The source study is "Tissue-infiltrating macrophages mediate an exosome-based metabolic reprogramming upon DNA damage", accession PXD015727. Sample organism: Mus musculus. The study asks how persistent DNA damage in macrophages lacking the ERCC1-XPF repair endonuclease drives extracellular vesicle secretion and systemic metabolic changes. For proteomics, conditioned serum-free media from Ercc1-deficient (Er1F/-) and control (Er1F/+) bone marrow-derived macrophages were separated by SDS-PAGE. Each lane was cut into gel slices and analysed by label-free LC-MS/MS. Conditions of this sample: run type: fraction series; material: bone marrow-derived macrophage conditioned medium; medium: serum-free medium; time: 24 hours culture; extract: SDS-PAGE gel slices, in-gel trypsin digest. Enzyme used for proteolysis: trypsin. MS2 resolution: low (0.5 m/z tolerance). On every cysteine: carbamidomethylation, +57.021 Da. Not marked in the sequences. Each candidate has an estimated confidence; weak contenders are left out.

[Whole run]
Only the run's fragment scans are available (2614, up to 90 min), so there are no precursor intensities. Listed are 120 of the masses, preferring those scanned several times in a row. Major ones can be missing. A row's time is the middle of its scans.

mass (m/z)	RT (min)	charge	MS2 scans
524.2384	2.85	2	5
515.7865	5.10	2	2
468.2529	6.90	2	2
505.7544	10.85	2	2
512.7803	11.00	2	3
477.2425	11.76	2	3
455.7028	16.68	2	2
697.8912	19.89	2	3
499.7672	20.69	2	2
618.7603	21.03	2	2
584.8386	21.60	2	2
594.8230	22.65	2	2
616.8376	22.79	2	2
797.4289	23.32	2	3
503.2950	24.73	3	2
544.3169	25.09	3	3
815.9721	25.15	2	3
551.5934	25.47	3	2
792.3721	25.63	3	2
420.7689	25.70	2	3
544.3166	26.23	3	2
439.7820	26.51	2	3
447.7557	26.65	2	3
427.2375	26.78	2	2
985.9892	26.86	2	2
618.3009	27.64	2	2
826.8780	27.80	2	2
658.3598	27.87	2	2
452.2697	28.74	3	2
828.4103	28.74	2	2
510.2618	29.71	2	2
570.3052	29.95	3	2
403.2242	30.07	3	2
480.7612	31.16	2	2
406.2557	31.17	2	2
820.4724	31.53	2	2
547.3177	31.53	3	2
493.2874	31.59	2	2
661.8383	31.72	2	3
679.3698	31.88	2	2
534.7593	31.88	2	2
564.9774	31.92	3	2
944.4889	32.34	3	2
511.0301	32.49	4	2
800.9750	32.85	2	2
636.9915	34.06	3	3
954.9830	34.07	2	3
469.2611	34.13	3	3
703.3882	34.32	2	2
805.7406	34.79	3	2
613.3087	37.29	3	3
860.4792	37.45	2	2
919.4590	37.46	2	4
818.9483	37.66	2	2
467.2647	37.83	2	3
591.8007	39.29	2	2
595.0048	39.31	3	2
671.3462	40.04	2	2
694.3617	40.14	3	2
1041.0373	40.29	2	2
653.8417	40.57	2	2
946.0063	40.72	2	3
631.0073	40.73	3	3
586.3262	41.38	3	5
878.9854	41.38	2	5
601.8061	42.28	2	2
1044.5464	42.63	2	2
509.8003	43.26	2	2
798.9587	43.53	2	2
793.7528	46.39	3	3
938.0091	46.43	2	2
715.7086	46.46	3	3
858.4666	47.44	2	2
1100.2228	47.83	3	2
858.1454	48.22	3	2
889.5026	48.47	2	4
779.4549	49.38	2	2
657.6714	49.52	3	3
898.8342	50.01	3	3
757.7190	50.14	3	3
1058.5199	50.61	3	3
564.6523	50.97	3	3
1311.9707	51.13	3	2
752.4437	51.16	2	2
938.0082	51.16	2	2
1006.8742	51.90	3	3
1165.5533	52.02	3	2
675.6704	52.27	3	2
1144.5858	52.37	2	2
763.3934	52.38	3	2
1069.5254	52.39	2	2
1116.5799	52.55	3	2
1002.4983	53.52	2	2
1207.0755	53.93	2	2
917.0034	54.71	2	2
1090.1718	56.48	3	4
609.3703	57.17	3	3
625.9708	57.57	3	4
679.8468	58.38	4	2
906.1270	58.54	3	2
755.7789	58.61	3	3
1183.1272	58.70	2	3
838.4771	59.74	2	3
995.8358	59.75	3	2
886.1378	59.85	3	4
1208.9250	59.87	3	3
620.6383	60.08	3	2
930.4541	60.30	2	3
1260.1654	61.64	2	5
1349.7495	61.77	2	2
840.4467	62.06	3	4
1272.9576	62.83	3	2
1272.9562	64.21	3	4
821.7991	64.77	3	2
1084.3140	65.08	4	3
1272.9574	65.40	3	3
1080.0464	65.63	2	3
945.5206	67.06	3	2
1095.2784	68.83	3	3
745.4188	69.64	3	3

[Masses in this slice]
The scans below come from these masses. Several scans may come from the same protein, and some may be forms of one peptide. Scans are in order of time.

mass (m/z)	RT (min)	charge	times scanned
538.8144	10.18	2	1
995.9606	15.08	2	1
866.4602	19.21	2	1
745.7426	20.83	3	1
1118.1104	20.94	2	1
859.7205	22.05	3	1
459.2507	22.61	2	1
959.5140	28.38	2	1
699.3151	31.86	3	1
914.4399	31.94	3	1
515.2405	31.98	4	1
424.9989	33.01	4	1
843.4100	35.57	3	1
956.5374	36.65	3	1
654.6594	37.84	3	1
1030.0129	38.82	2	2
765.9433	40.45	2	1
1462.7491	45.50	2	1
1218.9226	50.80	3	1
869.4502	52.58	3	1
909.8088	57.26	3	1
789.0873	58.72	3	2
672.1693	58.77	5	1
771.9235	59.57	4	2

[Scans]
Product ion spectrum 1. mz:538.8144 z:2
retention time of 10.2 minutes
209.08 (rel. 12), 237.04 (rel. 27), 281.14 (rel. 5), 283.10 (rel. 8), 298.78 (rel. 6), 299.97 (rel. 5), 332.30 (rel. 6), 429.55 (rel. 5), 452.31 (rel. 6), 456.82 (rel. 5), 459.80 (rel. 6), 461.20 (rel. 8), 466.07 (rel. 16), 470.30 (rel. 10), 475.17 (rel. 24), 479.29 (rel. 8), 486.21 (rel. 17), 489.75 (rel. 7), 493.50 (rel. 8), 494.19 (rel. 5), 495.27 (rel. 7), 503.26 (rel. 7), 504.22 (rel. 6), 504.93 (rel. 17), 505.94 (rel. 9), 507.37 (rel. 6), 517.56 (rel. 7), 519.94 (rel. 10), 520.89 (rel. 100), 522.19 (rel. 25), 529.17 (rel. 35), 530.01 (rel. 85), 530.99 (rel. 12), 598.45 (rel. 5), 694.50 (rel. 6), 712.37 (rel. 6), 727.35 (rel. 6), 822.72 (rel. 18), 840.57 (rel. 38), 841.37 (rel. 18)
Fragment ions: a2 at 209.08; b2 at 237.04; b3-18 at 332.30; y4-18 at 452.31; b4-18 at 461.20; b8^2 at 466.07; y4 at 470.30; b4 at 479.29; precursor-18^2 at 530.01; y5 at 598.45; b6 at 694.50; y6 at 727.35; y7 at 840.57
Candidates, best first:
1) HVIEKSVHK	99%

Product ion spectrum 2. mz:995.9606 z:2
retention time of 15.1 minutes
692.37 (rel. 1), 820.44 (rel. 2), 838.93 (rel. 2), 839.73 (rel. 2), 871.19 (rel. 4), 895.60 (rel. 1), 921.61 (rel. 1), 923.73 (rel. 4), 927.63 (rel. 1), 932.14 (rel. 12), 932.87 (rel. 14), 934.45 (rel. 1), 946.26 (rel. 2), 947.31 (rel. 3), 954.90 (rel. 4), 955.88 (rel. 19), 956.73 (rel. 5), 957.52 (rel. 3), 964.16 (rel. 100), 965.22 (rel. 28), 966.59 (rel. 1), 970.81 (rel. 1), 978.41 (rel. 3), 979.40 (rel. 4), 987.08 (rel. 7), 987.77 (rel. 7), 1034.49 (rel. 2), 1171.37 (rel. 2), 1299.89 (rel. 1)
Fragment ions: y6 at 692.37; y7 at 820.44; y15^2 at 871.19; precursor-18^2 at 987.08; b9 at 1034.49
Candidates, best first:
1) HLNSHM(ox)NALHQGM(ox)QANR	90%

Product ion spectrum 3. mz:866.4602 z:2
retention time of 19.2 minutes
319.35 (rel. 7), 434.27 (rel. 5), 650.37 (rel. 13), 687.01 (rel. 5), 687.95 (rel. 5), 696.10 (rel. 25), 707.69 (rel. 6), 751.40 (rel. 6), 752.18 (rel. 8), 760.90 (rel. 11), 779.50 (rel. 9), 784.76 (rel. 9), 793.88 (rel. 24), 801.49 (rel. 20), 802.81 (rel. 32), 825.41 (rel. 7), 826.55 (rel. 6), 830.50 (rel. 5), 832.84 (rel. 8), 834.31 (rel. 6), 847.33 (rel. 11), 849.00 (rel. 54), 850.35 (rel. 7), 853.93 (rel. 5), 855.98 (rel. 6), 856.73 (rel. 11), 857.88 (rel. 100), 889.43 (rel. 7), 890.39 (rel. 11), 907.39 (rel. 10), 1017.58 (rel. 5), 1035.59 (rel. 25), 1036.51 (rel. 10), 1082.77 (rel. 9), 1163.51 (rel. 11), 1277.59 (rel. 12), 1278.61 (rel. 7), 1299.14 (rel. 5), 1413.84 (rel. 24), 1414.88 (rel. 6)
Fragment ions: y3 at 319.35; y4 at 434.27; y6 at 650.37; y12-18^2 at 687.01; y12^2 at 696.10; b12^2 at 707.69; y13-18^2 at 751.40; y7 at 779.50; b7 at 825.41; precursor-18^2 at 857.88; y8-18 at 889.43; y8-17 at 890.39; y8 at 907.39; y9-18 at 1017.58; y9 at 1035.59; y9+i at 1036.51; b9 at 1082.77; y10 at 1163.51; y11 at 1277.59; y11+i at 1278.61; b12 at 1413.84; b12+i at 1414.88
Candidates, best first:
1) VLELNKKQESEDTAK	99%

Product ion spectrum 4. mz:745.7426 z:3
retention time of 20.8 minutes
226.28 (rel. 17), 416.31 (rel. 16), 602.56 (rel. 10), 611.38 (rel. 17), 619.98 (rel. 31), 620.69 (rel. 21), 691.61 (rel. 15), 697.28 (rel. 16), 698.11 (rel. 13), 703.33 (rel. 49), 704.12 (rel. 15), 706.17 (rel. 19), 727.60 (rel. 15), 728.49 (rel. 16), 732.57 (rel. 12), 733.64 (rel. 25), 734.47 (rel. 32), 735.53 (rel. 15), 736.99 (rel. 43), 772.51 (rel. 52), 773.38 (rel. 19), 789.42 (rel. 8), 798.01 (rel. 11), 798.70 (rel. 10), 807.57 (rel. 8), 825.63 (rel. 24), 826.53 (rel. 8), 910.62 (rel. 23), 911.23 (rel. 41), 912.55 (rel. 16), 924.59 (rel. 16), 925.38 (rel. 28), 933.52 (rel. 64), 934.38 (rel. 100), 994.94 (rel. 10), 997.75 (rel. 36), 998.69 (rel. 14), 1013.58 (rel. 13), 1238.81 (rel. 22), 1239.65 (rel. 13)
Fragment ions: y4 at 416.31; y12^2 at 619.98; b14^2 at 706.17; y7 at 728.49; y14^2 at 732.57; b8 at 772.51; b8+i at 773.38; b16^2 at 798.01; y8-18 at 807.57; y8 at 825.63; y8+i at 826.53; b18^2 at 910.62; y9 at 912.55; y18-18^2 at 924.59; y18^2 at 933.52; b20^2 at 994.94; y19^2 at 997.75; y10 at 1013.58; y12 at 1238.81; y12+i at 1239.65
Candidates, best first:
1) SGPKPFSAPKPQTSPSPKPATK	90%

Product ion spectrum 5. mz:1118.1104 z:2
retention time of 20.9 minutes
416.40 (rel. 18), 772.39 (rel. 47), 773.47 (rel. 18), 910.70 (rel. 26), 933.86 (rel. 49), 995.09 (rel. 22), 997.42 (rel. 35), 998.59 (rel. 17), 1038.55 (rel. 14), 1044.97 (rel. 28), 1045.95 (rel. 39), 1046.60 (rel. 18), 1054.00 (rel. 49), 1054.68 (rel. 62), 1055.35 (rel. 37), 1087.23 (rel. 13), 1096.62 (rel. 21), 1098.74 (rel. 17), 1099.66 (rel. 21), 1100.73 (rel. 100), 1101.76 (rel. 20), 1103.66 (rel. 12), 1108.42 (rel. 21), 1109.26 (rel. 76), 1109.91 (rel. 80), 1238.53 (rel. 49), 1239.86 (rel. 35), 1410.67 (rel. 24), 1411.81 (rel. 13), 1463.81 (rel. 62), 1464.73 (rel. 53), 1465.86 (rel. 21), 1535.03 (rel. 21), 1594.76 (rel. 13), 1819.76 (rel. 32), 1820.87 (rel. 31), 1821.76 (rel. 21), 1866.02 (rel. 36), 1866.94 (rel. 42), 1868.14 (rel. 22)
Same neutral mass as scan 4, in a different charge state and at about the same time. Shared peaks include scan 4's b8, b18^2, y4, y12 and y18^2.
Fragment ions: y4 at 416.40; b8 at 772.39; b8+i at 773.47; b18^2 at 910.70; y18^2 at 933.86; b10 at 997.42; b10+i at 998.59; b21^2 at 1044.97; y20^2 at 1045.95; precursor-18^2 at 1109.26; precursor-17^2 at 1109.91; y12 at 1238.53; b14 at 1410.67; b14+i at 1411.81; y14 at 1463.81; y14+i at 1464.73; y15 at 1535.03; b16 at 1594.76; b18 at 1819.76; b18+i at 1820.87; y18 at 1866.02; y18+i at 1866.94
Candidates, best first:
1) SGPKPFSAPKPQTSPSPKPATK	90%

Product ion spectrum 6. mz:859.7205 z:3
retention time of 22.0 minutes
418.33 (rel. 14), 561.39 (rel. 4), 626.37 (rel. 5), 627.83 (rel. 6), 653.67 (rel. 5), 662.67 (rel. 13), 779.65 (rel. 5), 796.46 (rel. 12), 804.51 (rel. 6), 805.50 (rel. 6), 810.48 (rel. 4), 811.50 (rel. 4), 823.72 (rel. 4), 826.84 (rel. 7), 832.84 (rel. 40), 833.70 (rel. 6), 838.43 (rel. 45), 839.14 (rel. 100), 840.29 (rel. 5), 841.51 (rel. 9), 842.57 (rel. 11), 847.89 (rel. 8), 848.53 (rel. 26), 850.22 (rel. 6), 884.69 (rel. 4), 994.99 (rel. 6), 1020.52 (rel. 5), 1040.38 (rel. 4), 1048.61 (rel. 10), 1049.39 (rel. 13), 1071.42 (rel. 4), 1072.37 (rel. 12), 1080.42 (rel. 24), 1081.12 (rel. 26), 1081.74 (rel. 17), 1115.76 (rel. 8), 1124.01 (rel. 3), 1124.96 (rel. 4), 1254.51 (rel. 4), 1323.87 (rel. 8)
Fragment ions: y4 at 418.33; b11^2 at 561.39; b6 at 626.37; b13^2 at 662.67; b8 at 796.46; b15^2 at 804.51; y8 at 810.48; y15-18^2 at 839.14; y15^2 at 847.89; b16^2 at 884.69; b10 at 1020.52; b20^2 at 1080.42; b21^2 at 1124.01; y11 at 1254.51; b13 at 1323.87
Candidates, best first:
1) AVGRLEAVSHTSDM(ox)HCGYGDSPSK	90%

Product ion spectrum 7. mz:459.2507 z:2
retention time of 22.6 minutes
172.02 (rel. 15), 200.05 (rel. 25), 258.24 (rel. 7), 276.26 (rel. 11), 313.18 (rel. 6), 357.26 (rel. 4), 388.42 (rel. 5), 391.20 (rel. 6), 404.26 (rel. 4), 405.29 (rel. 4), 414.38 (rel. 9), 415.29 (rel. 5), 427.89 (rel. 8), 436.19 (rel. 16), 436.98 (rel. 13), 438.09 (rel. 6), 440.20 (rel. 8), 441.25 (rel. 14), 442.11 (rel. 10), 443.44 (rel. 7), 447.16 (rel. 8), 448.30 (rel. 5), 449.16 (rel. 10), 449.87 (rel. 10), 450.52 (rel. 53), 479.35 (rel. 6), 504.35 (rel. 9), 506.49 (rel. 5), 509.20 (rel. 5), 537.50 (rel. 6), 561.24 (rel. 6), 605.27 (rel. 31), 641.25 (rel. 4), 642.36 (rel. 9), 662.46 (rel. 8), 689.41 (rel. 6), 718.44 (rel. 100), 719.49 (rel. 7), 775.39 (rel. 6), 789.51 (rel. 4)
Fragment ions: a2 at 172.02; b2 at 200.05; y2-18 at 258.24; y2 at 276.26; b3 at 313.18; y3 at 405.29; precursor-18^2 at 450.52; y5 at 605.27; b6 at 642.36; y6 at 718.44; y6+i at 719.49
Candidates, best first:
1) AQLSLEEK	55%

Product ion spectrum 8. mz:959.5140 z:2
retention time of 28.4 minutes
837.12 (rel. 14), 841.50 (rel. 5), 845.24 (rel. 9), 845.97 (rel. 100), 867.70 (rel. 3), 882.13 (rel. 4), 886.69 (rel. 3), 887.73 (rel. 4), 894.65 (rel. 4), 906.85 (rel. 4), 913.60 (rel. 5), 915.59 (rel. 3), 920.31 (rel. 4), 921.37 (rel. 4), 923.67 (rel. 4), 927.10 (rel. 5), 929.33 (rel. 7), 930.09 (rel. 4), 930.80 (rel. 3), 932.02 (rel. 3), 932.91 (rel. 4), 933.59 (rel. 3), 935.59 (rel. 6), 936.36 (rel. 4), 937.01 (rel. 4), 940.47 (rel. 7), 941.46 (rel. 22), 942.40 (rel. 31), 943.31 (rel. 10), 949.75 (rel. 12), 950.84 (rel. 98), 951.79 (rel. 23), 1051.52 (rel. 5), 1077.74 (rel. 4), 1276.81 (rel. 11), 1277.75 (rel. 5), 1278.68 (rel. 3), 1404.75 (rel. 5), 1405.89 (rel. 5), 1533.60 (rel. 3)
Fragment ions: y7 at 841.50; b7 at 867.70; precursor-18^2 at 950.84; y9 at 1051.52; b9 at 1077.74; y11 at 1276.81; y11+i at 1277.75; y12 at 1404.75; y12+i at 1405.89
Candidates, best first:
1) IDREKPQPIPYVYGSR	90%

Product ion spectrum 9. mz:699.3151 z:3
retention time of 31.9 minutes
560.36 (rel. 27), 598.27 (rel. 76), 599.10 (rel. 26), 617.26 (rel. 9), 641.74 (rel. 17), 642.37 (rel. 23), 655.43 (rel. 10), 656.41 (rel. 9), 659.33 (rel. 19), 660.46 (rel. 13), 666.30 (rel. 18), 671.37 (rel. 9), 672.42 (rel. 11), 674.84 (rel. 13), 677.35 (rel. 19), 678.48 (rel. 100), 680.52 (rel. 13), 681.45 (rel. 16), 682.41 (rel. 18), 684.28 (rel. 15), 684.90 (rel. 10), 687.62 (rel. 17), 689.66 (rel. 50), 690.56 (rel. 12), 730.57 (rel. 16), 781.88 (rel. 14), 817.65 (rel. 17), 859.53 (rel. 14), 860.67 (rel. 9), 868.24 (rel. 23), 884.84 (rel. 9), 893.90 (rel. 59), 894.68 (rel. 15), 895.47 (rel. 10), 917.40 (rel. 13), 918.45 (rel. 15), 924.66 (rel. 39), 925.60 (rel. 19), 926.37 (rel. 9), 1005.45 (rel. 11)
Fragment ions: y4 at 560.36; y5 at 659.33; b6 at 671.37; y6 at 730.57; y12^2 at 781.88; y13^2 at 817.65; y7 at 859.53; y7+i at 860.67; y14^2 at 868.24; y15^2 at 924.66
Candidates, best first:
1) TM(ox)LTAHDCYQEAVTHFR	99%

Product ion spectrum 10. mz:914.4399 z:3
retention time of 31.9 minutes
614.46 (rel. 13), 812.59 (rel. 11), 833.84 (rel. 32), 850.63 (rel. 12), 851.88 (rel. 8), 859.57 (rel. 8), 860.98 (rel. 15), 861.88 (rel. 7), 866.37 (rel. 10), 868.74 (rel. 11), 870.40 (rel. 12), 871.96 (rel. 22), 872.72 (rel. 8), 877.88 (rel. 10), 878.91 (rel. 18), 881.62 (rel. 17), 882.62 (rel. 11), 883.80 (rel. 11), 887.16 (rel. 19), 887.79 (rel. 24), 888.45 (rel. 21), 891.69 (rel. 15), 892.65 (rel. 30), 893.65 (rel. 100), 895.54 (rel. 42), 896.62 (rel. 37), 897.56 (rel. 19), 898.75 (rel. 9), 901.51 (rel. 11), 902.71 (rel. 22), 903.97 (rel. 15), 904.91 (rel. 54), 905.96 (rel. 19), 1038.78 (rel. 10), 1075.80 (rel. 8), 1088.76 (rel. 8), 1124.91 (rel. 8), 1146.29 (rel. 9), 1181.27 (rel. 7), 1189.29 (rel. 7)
Fragment ions: b14^2 or y22^3 at 833.84; b15^2 at 868.74; y23^3 at 871.96; y8 at 892.65; y18^2 at 1038.78; b19^2 at 1075.80; b20^2 at 1124.91; y21^2 at 1181.27; b21^2 at 1189.29
Candidates, best first:
1) KDHADVSNQLYACYAIGKDVQAM(ox)K	90%

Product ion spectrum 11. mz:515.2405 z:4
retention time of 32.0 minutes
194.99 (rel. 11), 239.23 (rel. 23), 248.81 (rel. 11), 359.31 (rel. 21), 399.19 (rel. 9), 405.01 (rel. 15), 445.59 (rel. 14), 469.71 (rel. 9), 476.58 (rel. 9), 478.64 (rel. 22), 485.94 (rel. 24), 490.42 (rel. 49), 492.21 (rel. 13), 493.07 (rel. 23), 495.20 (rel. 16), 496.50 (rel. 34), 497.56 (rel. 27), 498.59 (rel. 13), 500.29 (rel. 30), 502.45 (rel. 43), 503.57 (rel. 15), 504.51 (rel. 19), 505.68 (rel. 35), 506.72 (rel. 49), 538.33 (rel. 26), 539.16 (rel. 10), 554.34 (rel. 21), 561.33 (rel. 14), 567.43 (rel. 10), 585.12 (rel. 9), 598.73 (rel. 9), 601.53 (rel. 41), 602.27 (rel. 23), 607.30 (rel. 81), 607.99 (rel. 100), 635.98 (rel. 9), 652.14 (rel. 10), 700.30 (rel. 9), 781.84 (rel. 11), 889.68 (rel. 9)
Fragment ions: b2 at 239.23; y4^2 at 248.81; y3 at 359.31; b3 at 399.19; y7^2 at 445.59; b7^2 at 492.21; y8^2 at 495.20; y4 at 496.50; y9^2 at 538.33; y13^3 at 554.34; b13^3 at 567.43; y10^2 at 607.30; b10^2 at 635.98; y11^2 at 700.30; b12^2 at 781.84; y7 at 889.68
Candidates, best first:
1) THCFNWHSVTYEHALR	99%

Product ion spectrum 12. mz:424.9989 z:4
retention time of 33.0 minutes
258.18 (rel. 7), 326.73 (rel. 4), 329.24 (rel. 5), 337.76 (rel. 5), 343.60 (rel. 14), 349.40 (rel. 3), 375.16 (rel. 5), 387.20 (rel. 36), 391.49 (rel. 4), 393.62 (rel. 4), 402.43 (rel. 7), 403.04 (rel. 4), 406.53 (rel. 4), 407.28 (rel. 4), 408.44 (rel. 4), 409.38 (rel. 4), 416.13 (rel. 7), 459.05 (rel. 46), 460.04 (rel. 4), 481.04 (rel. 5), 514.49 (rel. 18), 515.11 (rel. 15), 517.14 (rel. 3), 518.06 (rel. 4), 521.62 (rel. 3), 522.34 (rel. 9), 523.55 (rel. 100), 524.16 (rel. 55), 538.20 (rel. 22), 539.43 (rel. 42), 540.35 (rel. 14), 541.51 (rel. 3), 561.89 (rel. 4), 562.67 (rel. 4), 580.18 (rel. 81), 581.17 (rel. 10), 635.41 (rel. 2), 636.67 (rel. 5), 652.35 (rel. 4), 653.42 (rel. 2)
Fragment ions: b5^2 at 343.60; b6^2 or y10^3 at 387.20; y4 at 459.05; y4+i at 460.04; y13^3 at 514.49; b4-17 at 522.34; b4 at 539.43; b4+i at 540.35; y10^2 at 580.18
Candidates, best first:
1) RLLRFSSQIHNLGR	45%

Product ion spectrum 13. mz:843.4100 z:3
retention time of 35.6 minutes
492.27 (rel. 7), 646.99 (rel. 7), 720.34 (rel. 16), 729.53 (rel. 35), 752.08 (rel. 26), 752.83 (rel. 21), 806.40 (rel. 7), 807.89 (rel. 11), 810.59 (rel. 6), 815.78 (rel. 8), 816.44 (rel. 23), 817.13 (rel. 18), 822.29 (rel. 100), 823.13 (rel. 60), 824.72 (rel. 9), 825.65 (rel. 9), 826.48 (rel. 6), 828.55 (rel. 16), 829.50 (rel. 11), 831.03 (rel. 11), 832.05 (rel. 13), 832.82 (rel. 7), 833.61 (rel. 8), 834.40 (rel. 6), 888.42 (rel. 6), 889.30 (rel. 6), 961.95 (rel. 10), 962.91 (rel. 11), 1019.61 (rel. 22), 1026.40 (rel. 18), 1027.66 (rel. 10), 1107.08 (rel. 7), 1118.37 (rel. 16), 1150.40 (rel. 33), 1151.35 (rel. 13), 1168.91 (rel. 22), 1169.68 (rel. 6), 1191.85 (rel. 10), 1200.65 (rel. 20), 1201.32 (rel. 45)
Fragment ions: y4 at 492.27; y13^2 at 752.08; y17^2 or b17^2 at 961.95; b9 or y18^2 at 1026.40; y20^2 at 1150.40; y21^2 at 1200.65
Candidates, best first:
1) KTSCEFTGDILRTPVSEDM(ox)LGR	90%

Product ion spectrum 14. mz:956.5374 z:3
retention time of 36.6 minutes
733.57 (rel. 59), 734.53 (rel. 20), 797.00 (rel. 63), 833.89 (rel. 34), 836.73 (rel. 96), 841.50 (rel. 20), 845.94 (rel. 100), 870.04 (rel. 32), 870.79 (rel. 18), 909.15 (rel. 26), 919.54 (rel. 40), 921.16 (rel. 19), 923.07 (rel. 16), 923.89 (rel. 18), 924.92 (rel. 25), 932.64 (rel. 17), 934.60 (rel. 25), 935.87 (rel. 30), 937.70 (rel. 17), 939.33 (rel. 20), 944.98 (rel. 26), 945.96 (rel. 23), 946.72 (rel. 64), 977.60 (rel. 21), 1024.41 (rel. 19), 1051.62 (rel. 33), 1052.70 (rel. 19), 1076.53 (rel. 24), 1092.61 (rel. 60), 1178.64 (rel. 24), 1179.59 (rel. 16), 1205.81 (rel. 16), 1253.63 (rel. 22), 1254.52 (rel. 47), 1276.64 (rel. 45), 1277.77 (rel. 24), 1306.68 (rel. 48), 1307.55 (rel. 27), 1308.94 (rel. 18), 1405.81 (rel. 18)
Relative to scan 8, this peptide measures about 949.58 Da heavier. Recurring here: that scan's y7, y9 and y11.
Fragment ions: y7 at 841.50; y14^2 at 845.94; y22^3 at 870.04; b15^2 at 909.15; b8-18 at 932.64; y9 at 1051.62; y9+i at 1052.70; b10 at 1178.64; y21^2 at 1253.63; y11 at 1276.64; y11+i at 1277.77
Candidates, best first:
1) IFTPLLHKIDREKPQPIPYVYGSR	90%

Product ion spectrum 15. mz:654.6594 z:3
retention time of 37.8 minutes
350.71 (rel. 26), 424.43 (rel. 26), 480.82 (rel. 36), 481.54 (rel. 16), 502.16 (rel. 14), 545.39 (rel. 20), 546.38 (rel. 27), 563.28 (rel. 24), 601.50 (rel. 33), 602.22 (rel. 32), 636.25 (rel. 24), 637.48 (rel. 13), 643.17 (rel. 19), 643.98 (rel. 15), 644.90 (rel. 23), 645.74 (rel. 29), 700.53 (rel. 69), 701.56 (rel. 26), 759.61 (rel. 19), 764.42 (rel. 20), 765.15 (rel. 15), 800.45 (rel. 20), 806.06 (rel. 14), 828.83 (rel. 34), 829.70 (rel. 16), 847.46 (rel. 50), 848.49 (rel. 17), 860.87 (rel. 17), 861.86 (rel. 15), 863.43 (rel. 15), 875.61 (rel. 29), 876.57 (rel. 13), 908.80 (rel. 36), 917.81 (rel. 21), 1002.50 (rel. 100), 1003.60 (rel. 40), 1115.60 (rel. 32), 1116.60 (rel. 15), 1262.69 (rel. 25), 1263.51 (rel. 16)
Fragment ions: y5^2 at 350.71; y6^2 at 424.43; y7^2 at 480.82; b9^2 at 502.16; b4 at 545.39; y4 at 563.28; y10^2 at 602.22; b12^2 at 700.53; b13^2 at 764.42; b14^2 at 828.83; y6 at 847.46; y6+i at 848.49; y14^2 at 860.87; b15^2 at 908.80; b9 at 1002.50; b9+i at 1003.60; b10 at 1115.60; b10+i at 1116.60; b11 at 1262.69; b11+i at 1263.51
Candidates, best first:
1) LQFRDVAGDIFHQQCK	99%

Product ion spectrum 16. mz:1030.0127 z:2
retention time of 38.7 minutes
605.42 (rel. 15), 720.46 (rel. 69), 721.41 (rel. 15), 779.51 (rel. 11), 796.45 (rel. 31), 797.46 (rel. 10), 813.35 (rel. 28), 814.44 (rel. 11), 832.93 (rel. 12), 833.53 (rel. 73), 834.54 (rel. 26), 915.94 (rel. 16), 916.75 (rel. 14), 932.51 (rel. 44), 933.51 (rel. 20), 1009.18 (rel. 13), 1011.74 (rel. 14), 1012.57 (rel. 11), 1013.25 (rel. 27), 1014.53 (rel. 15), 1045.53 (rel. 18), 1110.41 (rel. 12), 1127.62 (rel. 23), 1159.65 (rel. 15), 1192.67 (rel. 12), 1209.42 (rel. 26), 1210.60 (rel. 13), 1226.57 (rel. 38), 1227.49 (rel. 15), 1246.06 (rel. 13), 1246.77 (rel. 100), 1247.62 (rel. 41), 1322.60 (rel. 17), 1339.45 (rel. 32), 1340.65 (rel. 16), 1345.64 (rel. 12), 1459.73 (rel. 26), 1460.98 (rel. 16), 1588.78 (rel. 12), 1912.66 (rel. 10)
Fragment ions: y5 at 605.42; y6 at 720.46; y6+i at 721.41; b7-17 at 796.45; b7-17+i at 797.46; b7 at 813.35; b7+i at 814.44; y7 at 833.53; y7+i at 834.54; y16^2 at 915.94; y8 at 932.51; y8+i at 933.51; b9 at 1014.53; y9 at 1045.53; b10-17 at 1110.41; b10 at 1127.62; y10 at 1159.65; b11 at 1226.57; b11+i at 1227.49; y11 at 1246.77; y11+i at 1247.62; b12-17 at 1322.60; b12 at 1339.45; b12+i at 1340.65; y12 at 1345.64; y13 at 1459.73; y14 at 1588.78
Candidates, best first:
1) VENQENVSNLVIDDTELK	99%

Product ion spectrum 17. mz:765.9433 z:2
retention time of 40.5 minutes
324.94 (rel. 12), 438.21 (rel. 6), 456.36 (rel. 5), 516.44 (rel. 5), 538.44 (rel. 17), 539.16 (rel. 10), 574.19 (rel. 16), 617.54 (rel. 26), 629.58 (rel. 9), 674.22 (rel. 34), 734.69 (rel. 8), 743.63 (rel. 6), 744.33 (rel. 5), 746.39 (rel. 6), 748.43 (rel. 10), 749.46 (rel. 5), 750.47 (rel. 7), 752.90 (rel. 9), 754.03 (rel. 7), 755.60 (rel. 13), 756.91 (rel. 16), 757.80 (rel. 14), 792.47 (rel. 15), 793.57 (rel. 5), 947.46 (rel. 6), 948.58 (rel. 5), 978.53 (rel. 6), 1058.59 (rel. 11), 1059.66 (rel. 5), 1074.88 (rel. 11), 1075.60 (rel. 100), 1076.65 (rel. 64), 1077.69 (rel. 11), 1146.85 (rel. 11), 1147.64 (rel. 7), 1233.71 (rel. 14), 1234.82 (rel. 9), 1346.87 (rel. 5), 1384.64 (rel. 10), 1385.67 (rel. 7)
Fragment ions: b5-18 at 438.21; b5 at 456.36; y4 at 516.44; y8^2 at 538.44; y9^2 at 574.19; y10^2 at 617.54; y5 at 629.58; y11^2 at 674.22; precursor-18^2 at 756.91; y6 at 792.47; y6+i at 793.57; y7 at 978.53; y8-17 at 1058.59; y8-17+i at 1059.66; y8 at 1075.60; y8+i at 1076.65; y9 at 1146.85; y10 at 1233.71; y10+i at 1234.82; y11 at 1346.87; b12 at 1384.64; b12+i at 1385.67
Candidates, best first:
1) ALLSAPWYLNRVK	99%

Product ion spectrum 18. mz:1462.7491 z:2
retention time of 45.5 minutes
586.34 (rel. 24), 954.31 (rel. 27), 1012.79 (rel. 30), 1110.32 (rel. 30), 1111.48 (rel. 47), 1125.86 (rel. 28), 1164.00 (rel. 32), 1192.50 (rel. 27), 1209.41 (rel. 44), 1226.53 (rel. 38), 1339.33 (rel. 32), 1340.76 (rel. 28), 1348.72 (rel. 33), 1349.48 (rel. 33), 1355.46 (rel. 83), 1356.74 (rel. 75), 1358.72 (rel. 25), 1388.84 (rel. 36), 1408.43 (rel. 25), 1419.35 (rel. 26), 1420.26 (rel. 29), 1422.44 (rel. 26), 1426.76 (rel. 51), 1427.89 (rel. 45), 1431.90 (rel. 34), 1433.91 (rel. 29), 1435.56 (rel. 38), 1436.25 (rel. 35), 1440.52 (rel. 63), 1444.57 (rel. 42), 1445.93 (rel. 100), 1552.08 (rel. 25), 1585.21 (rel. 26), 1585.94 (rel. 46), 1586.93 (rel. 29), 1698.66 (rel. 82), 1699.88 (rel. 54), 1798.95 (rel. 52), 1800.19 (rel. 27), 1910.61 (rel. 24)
Against scan 16, this peptide measures about 865.47 Da heavier. Recurring here: scan 16's b11. Moved by the same mass, divided by the ion's charge: that scan's y6 to 1585.94 (y13 here), y7 to 1698.66 (y14 here), y16^2 to 1348.72 (y23^2 here).
Fragment ions: y4 at 586.34; y17^2 or y8 at 1012.79; b10-17 at 1110.32; b11-17 at 1209.41; b11 at 1226.53; y23^2 at 1348.72; y11 at 1355.46; y13 at 1585.94; y13+i at 1586.93; y14 at 1698.66
Candidates, best first:
1) VENQENVSNLVIDDTELKQVAYIYK	90%

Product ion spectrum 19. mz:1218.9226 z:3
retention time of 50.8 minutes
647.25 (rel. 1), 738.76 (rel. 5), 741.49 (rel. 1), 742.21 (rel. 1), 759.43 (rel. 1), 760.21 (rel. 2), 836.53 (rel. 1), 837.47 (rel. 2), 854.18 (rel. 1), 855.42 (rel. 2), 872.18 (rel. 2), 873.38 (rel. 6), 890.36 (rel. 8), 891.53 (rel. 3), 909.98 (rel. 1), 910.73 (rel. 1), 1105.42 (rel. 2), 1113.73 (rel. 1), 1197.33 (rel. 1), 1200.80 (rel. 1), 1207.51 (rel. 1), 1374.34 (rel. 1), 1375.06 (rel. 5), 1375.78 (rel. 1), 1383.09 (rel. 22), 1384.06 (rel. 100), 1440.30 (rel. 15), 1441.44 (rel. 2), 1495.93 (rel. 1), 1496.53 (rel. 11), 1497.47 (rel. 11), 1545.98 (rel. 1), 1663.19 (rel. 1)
Fragment ions: y12^2 at 738.76; b8-17 at 873.38; b8 at 890.36; b8+i at 891.53; y24^2 at 1383.09; y26^2 at 1496.53
Candidates, best first:
1) SSEM(ox)NVLIPTEGGDFNEFPVPEQFKTLWNGQK	60%

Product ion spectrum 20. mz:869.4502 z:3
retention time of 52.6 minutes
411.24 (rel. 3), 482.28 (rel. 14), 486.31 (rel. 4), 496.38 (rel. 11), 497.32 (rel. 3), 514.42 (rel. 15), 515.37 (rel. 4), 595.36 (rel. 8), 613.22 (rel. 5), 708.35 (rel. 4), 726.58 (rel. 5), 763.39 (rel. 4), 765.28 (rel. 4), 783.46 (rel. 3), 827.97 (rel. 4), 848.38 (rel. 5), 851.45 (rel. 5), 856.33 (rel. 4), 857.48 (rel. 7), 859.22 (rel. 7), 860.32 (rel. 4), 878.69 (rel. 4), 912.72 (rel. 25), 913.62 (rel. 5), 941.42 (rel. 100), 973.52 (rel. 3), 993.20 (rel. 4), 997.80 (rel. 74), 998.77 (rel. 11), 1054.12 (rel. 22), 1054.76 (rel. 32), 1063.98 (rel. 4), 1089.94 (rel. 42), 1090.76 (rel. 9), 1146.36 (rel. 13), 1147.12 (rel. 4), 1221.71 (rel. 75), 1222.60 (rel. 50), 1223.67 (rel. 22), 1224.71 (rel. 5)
Fragment ions: b4-18 at 411.24; b5-18 at 482.28; b6-18 at 595.36; b6 at 613.22; b7-18 at 708.35; b7 at 726.58; b8 at 783.46; y15^2 at 912.72; y16^2 at 941.42; y17^2 at 997.80; y18^2 at 1054.12; y19^2 at 1089.94; y20^2 at 1146.36; b22-18^2 at 1221.71
Candidates, best first:
1) EGEIAILGGIEEESDKLWNFTKK	90%

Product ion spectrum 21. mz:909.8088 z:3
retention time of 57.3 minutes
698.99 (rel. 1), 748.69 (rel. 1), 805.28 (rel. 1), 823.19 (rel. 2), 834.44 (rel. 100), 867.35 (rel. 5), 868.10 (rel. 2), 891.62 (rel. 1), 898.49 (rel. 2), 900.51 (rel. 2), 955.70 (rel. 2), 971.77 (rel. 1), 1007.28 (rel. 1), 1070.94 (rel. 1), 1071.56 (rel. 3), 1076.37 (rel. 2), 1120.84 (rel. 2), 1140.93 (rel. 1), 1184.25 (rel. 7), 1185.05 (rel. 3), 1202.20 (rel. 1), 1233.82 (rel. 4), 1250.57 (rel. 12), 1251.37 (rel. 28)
Fragment ions: y22^3 at 834.44; y23^3 at 867.35; y20^2 at 1120.84; y22^2 at 1250.57
Candidates, best first:
1) GAVPYVQAFDSLLANPVAEYLKM(ox)SK	90%

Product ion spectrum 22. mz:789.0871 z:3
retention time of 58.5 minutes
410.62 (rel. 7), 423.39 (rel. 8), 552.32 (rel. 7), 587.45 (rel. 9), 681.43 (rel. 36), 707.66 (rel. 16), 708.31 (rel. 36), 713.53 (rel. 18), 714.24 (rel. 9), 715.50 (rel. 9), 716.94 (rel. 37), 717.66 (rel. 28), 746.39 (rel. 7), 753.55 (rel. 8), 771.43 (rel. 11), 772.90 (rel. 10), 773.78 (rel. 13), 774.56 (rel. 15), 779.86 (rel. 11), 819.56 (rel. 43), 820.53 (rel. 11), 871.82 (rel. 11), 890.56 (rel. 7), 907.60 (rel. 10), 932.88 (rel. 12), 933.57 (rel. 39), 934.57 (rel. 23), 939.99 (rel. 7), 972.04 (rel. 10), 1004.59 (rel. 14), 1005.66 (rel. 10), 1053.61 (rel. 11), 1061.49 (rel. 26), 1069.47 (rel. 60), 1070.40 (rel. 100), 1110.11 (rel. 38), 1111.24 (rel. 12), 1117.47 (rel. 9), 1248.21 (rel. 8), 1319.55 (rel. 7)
Fragment ions: y7^2 at 410.62; y3 at 423.39; y4 at 552.32; b6 at 587.45; b13^2 at 681.43; b7 at 715.50; y13^2 or b14^2 at 716.94; b15^2 at 773.78; y7 at 819.56; y7+i at 820.53; b17^2 at 871.82; b18^2 at 907.60; y8 or b9 at 933.57; y17^2 at 939.99; b19^2 at 972.04; y9 at 1004.59; y9+i at 1005.66; b20^2 at 1053.61; y19^2 at 1069.47; b21^2 at 1110.11; y10 or b11-18 at 1117.47
Candidates, best first:
1) GAVPYVQAFDSLLANPVAEYLK	90%

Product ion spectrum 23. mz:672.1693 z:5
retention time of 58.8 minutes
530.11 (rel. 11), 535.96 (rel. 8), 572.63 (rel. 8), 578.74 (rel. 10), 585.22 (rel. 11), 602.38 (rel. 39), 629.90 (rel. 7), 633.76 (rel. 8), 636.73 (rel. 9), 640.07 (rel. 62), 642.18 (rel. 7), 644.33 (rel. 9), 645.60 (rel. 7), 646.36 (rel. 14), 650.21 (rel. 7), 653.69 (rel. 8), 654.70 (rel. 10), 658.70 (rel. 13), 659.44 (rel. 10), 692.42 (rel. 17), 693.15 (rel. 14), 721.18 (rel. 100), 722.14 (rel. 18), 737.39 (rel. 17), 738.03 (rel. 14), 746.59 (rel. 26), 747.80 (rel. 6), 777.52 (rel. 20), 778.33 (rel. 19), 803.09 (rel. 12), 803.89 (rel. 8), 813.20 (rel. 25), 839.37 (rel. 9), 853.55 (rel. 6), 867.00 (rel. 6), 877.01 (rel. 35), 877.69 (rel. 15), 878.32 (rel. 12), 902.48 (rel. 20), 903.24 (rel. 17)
Fragment ions: b17^3 at 602.38; b18^3 at 640.07; y6 at 644.33; y14^2 or b20^3 at 721.18; b14^2 at 746.59; y15^2 or b22^3 at 777.52; b15^2 at 803.09; y16^2 at 813.20; b16^2 at 867.00; y17^2 at 877.01; b17^2 at 902.48
Candidates, best first:
1) GSKFFNHLSAVSESIQALGWVALAAKPGPFVK	60%

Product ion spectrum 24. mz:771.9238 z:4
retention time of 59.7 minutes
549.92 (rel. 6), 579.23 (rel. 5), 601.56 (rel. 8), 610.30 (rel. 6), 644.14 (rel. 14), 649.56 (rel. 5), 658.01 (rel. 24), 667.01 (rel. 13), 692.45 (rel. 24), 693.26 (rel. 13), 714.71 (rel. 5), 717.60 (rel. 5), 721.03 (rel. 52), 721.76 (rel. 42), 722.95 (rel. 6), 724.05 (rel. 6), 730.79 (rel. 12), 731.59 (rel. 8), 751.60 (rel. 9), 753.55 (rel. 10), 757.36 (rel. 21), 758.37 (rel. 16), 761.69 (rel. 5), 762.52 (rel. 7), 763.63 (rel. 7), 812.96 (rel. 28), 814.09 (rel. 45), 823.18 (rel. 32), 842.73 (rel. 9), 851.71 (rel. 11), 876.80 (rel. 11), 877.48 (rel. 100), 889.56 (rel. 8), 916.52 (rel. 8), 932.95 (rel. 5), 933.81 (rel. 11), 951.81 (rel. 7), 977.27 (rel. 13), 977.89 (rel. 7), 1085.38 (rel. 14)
Fragment ions: y11^2 at 549.92; b11^2 at 610.30; y6 at 644.14; b12^2 at 667.01; y13^2 at 692.45; y14^2 at 721.03; b13^2 at 730.79; y16^2 at 812.96; b15-18^2 at 814.09; b15^2 at 823.18; b16^2 at 851.71; y17^2 at 877.48; b8 at 916.52; y18^2 at 933.81; y19^2 at 977.27; y21^2 at 1085.38
Candidates, best first:
1) FFNHLSAVSESIQALGWVALAAKPGPFVK	90%

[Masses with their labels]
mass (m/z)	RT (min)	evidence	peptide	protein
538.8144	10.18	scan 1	HVIEKSVHK	Lgmn
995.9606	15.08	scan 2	HLNSHM(ox)NALHQGM(ox)QANR	G6pdx
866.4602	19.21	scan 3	VLELNKKQESEDTAK	Ptpn6
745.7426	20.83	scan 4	SGPKPFSAPKPQTSPSPKPATK	Cap1
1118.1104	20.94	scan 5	SGPKPFSAPKPQTSPSPKPATK	Cap1
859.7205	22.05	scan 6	AVGRLEAVSHTSDM(ox)HCGYGDSPSK	Cap1
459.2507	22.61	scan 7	AQLSLEEK (uncertain)	-
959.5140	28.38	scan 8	IDREKPQPIPYVYGSR	G6pdx
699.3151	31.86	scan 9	TM(ox)LTAHDCYQEAVTHFR	Lgmn
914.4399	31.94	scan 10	KDHADVSNQLYACYAIGKDVQAM(ox)K	Atp6v1b2
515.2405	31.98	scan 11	THCFNWHSVTYEHALR	Lgmn
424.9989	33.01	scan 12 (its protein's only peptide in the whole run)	RLLRFSSQIHNLGR (only a guess)	Loxl3, if the peptide is right (rests on one peptide)
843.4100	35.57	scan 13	KTSCEFTGDILRTPVSEDM(ox)LGR	Atp6v1b2
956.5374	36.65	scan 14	IFTPLLHKIDREKPQPIPYVYGSR	G6pdx
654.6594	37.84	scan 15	LQFRDVAGDIFHQQCK	G6pdx
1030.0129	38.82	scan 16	VENQENVSNLVIDDTELK	Cap1
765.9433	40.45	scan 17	ALLSAPWYLNRVK	Hexa
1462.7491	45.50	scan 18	VENQENVSNLVIDDTELKQVAYIYK	Cap1
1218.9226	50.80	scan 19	SSEM(ox)NVLIPTEGGDFNEFPVPEQFKTLWNGQK (uncertain)	Cap1, if the peptide is right
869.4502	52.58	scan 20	EGEIAILGGIEEESDKLWNFTKK	Crlf3
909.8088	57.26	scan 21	GAVPYVQAFDSLLANPVAEYLKM(ox)SK	Cap1
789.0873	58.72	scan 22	GAVPYVQAFDSLLANPVAEYLK	Cap1
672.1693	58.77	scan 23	GSKFFNHLSAVSESIQALGWVALAAKPGPFVK (uncertain)	Cap1, if the peptide is right
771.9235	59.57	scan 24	FFNHLSAVSESIQALGWVALAAKPGPFVK	Cap1

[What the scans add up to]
- Scans 1, 9 and 11: 3 peptides of Legumain (Lgmn, O89017). These scans cover residues 345-353 and 373-405 of its 435 residues.
- Scans 2, 8, 14 and 15: 4 peptides of Glucose-6-phosphate 1-dehydrogenase X (G6pdx, Q00612). These scans cover residues 120-136, 371-386 and 464-487 of its 515 residues.
- Scans 4, 5, 6, 16, 18, 21, 22 and 24: 7 peptides of Adenylyl cyclase-associated protein 1 (Cap1, P40124). These scans cover residues 14-62, 126-154, 294-315 and 330-354 of its 474 residues. Scans 19 and 23 may belong here too.
- Scans 10 and 13: 2 peptides of V-type proton ATPase subunit B, brain isoform (Atp6v1b2, P62814). These scans cover residues 109-130 and 413-436 of its 511 residues.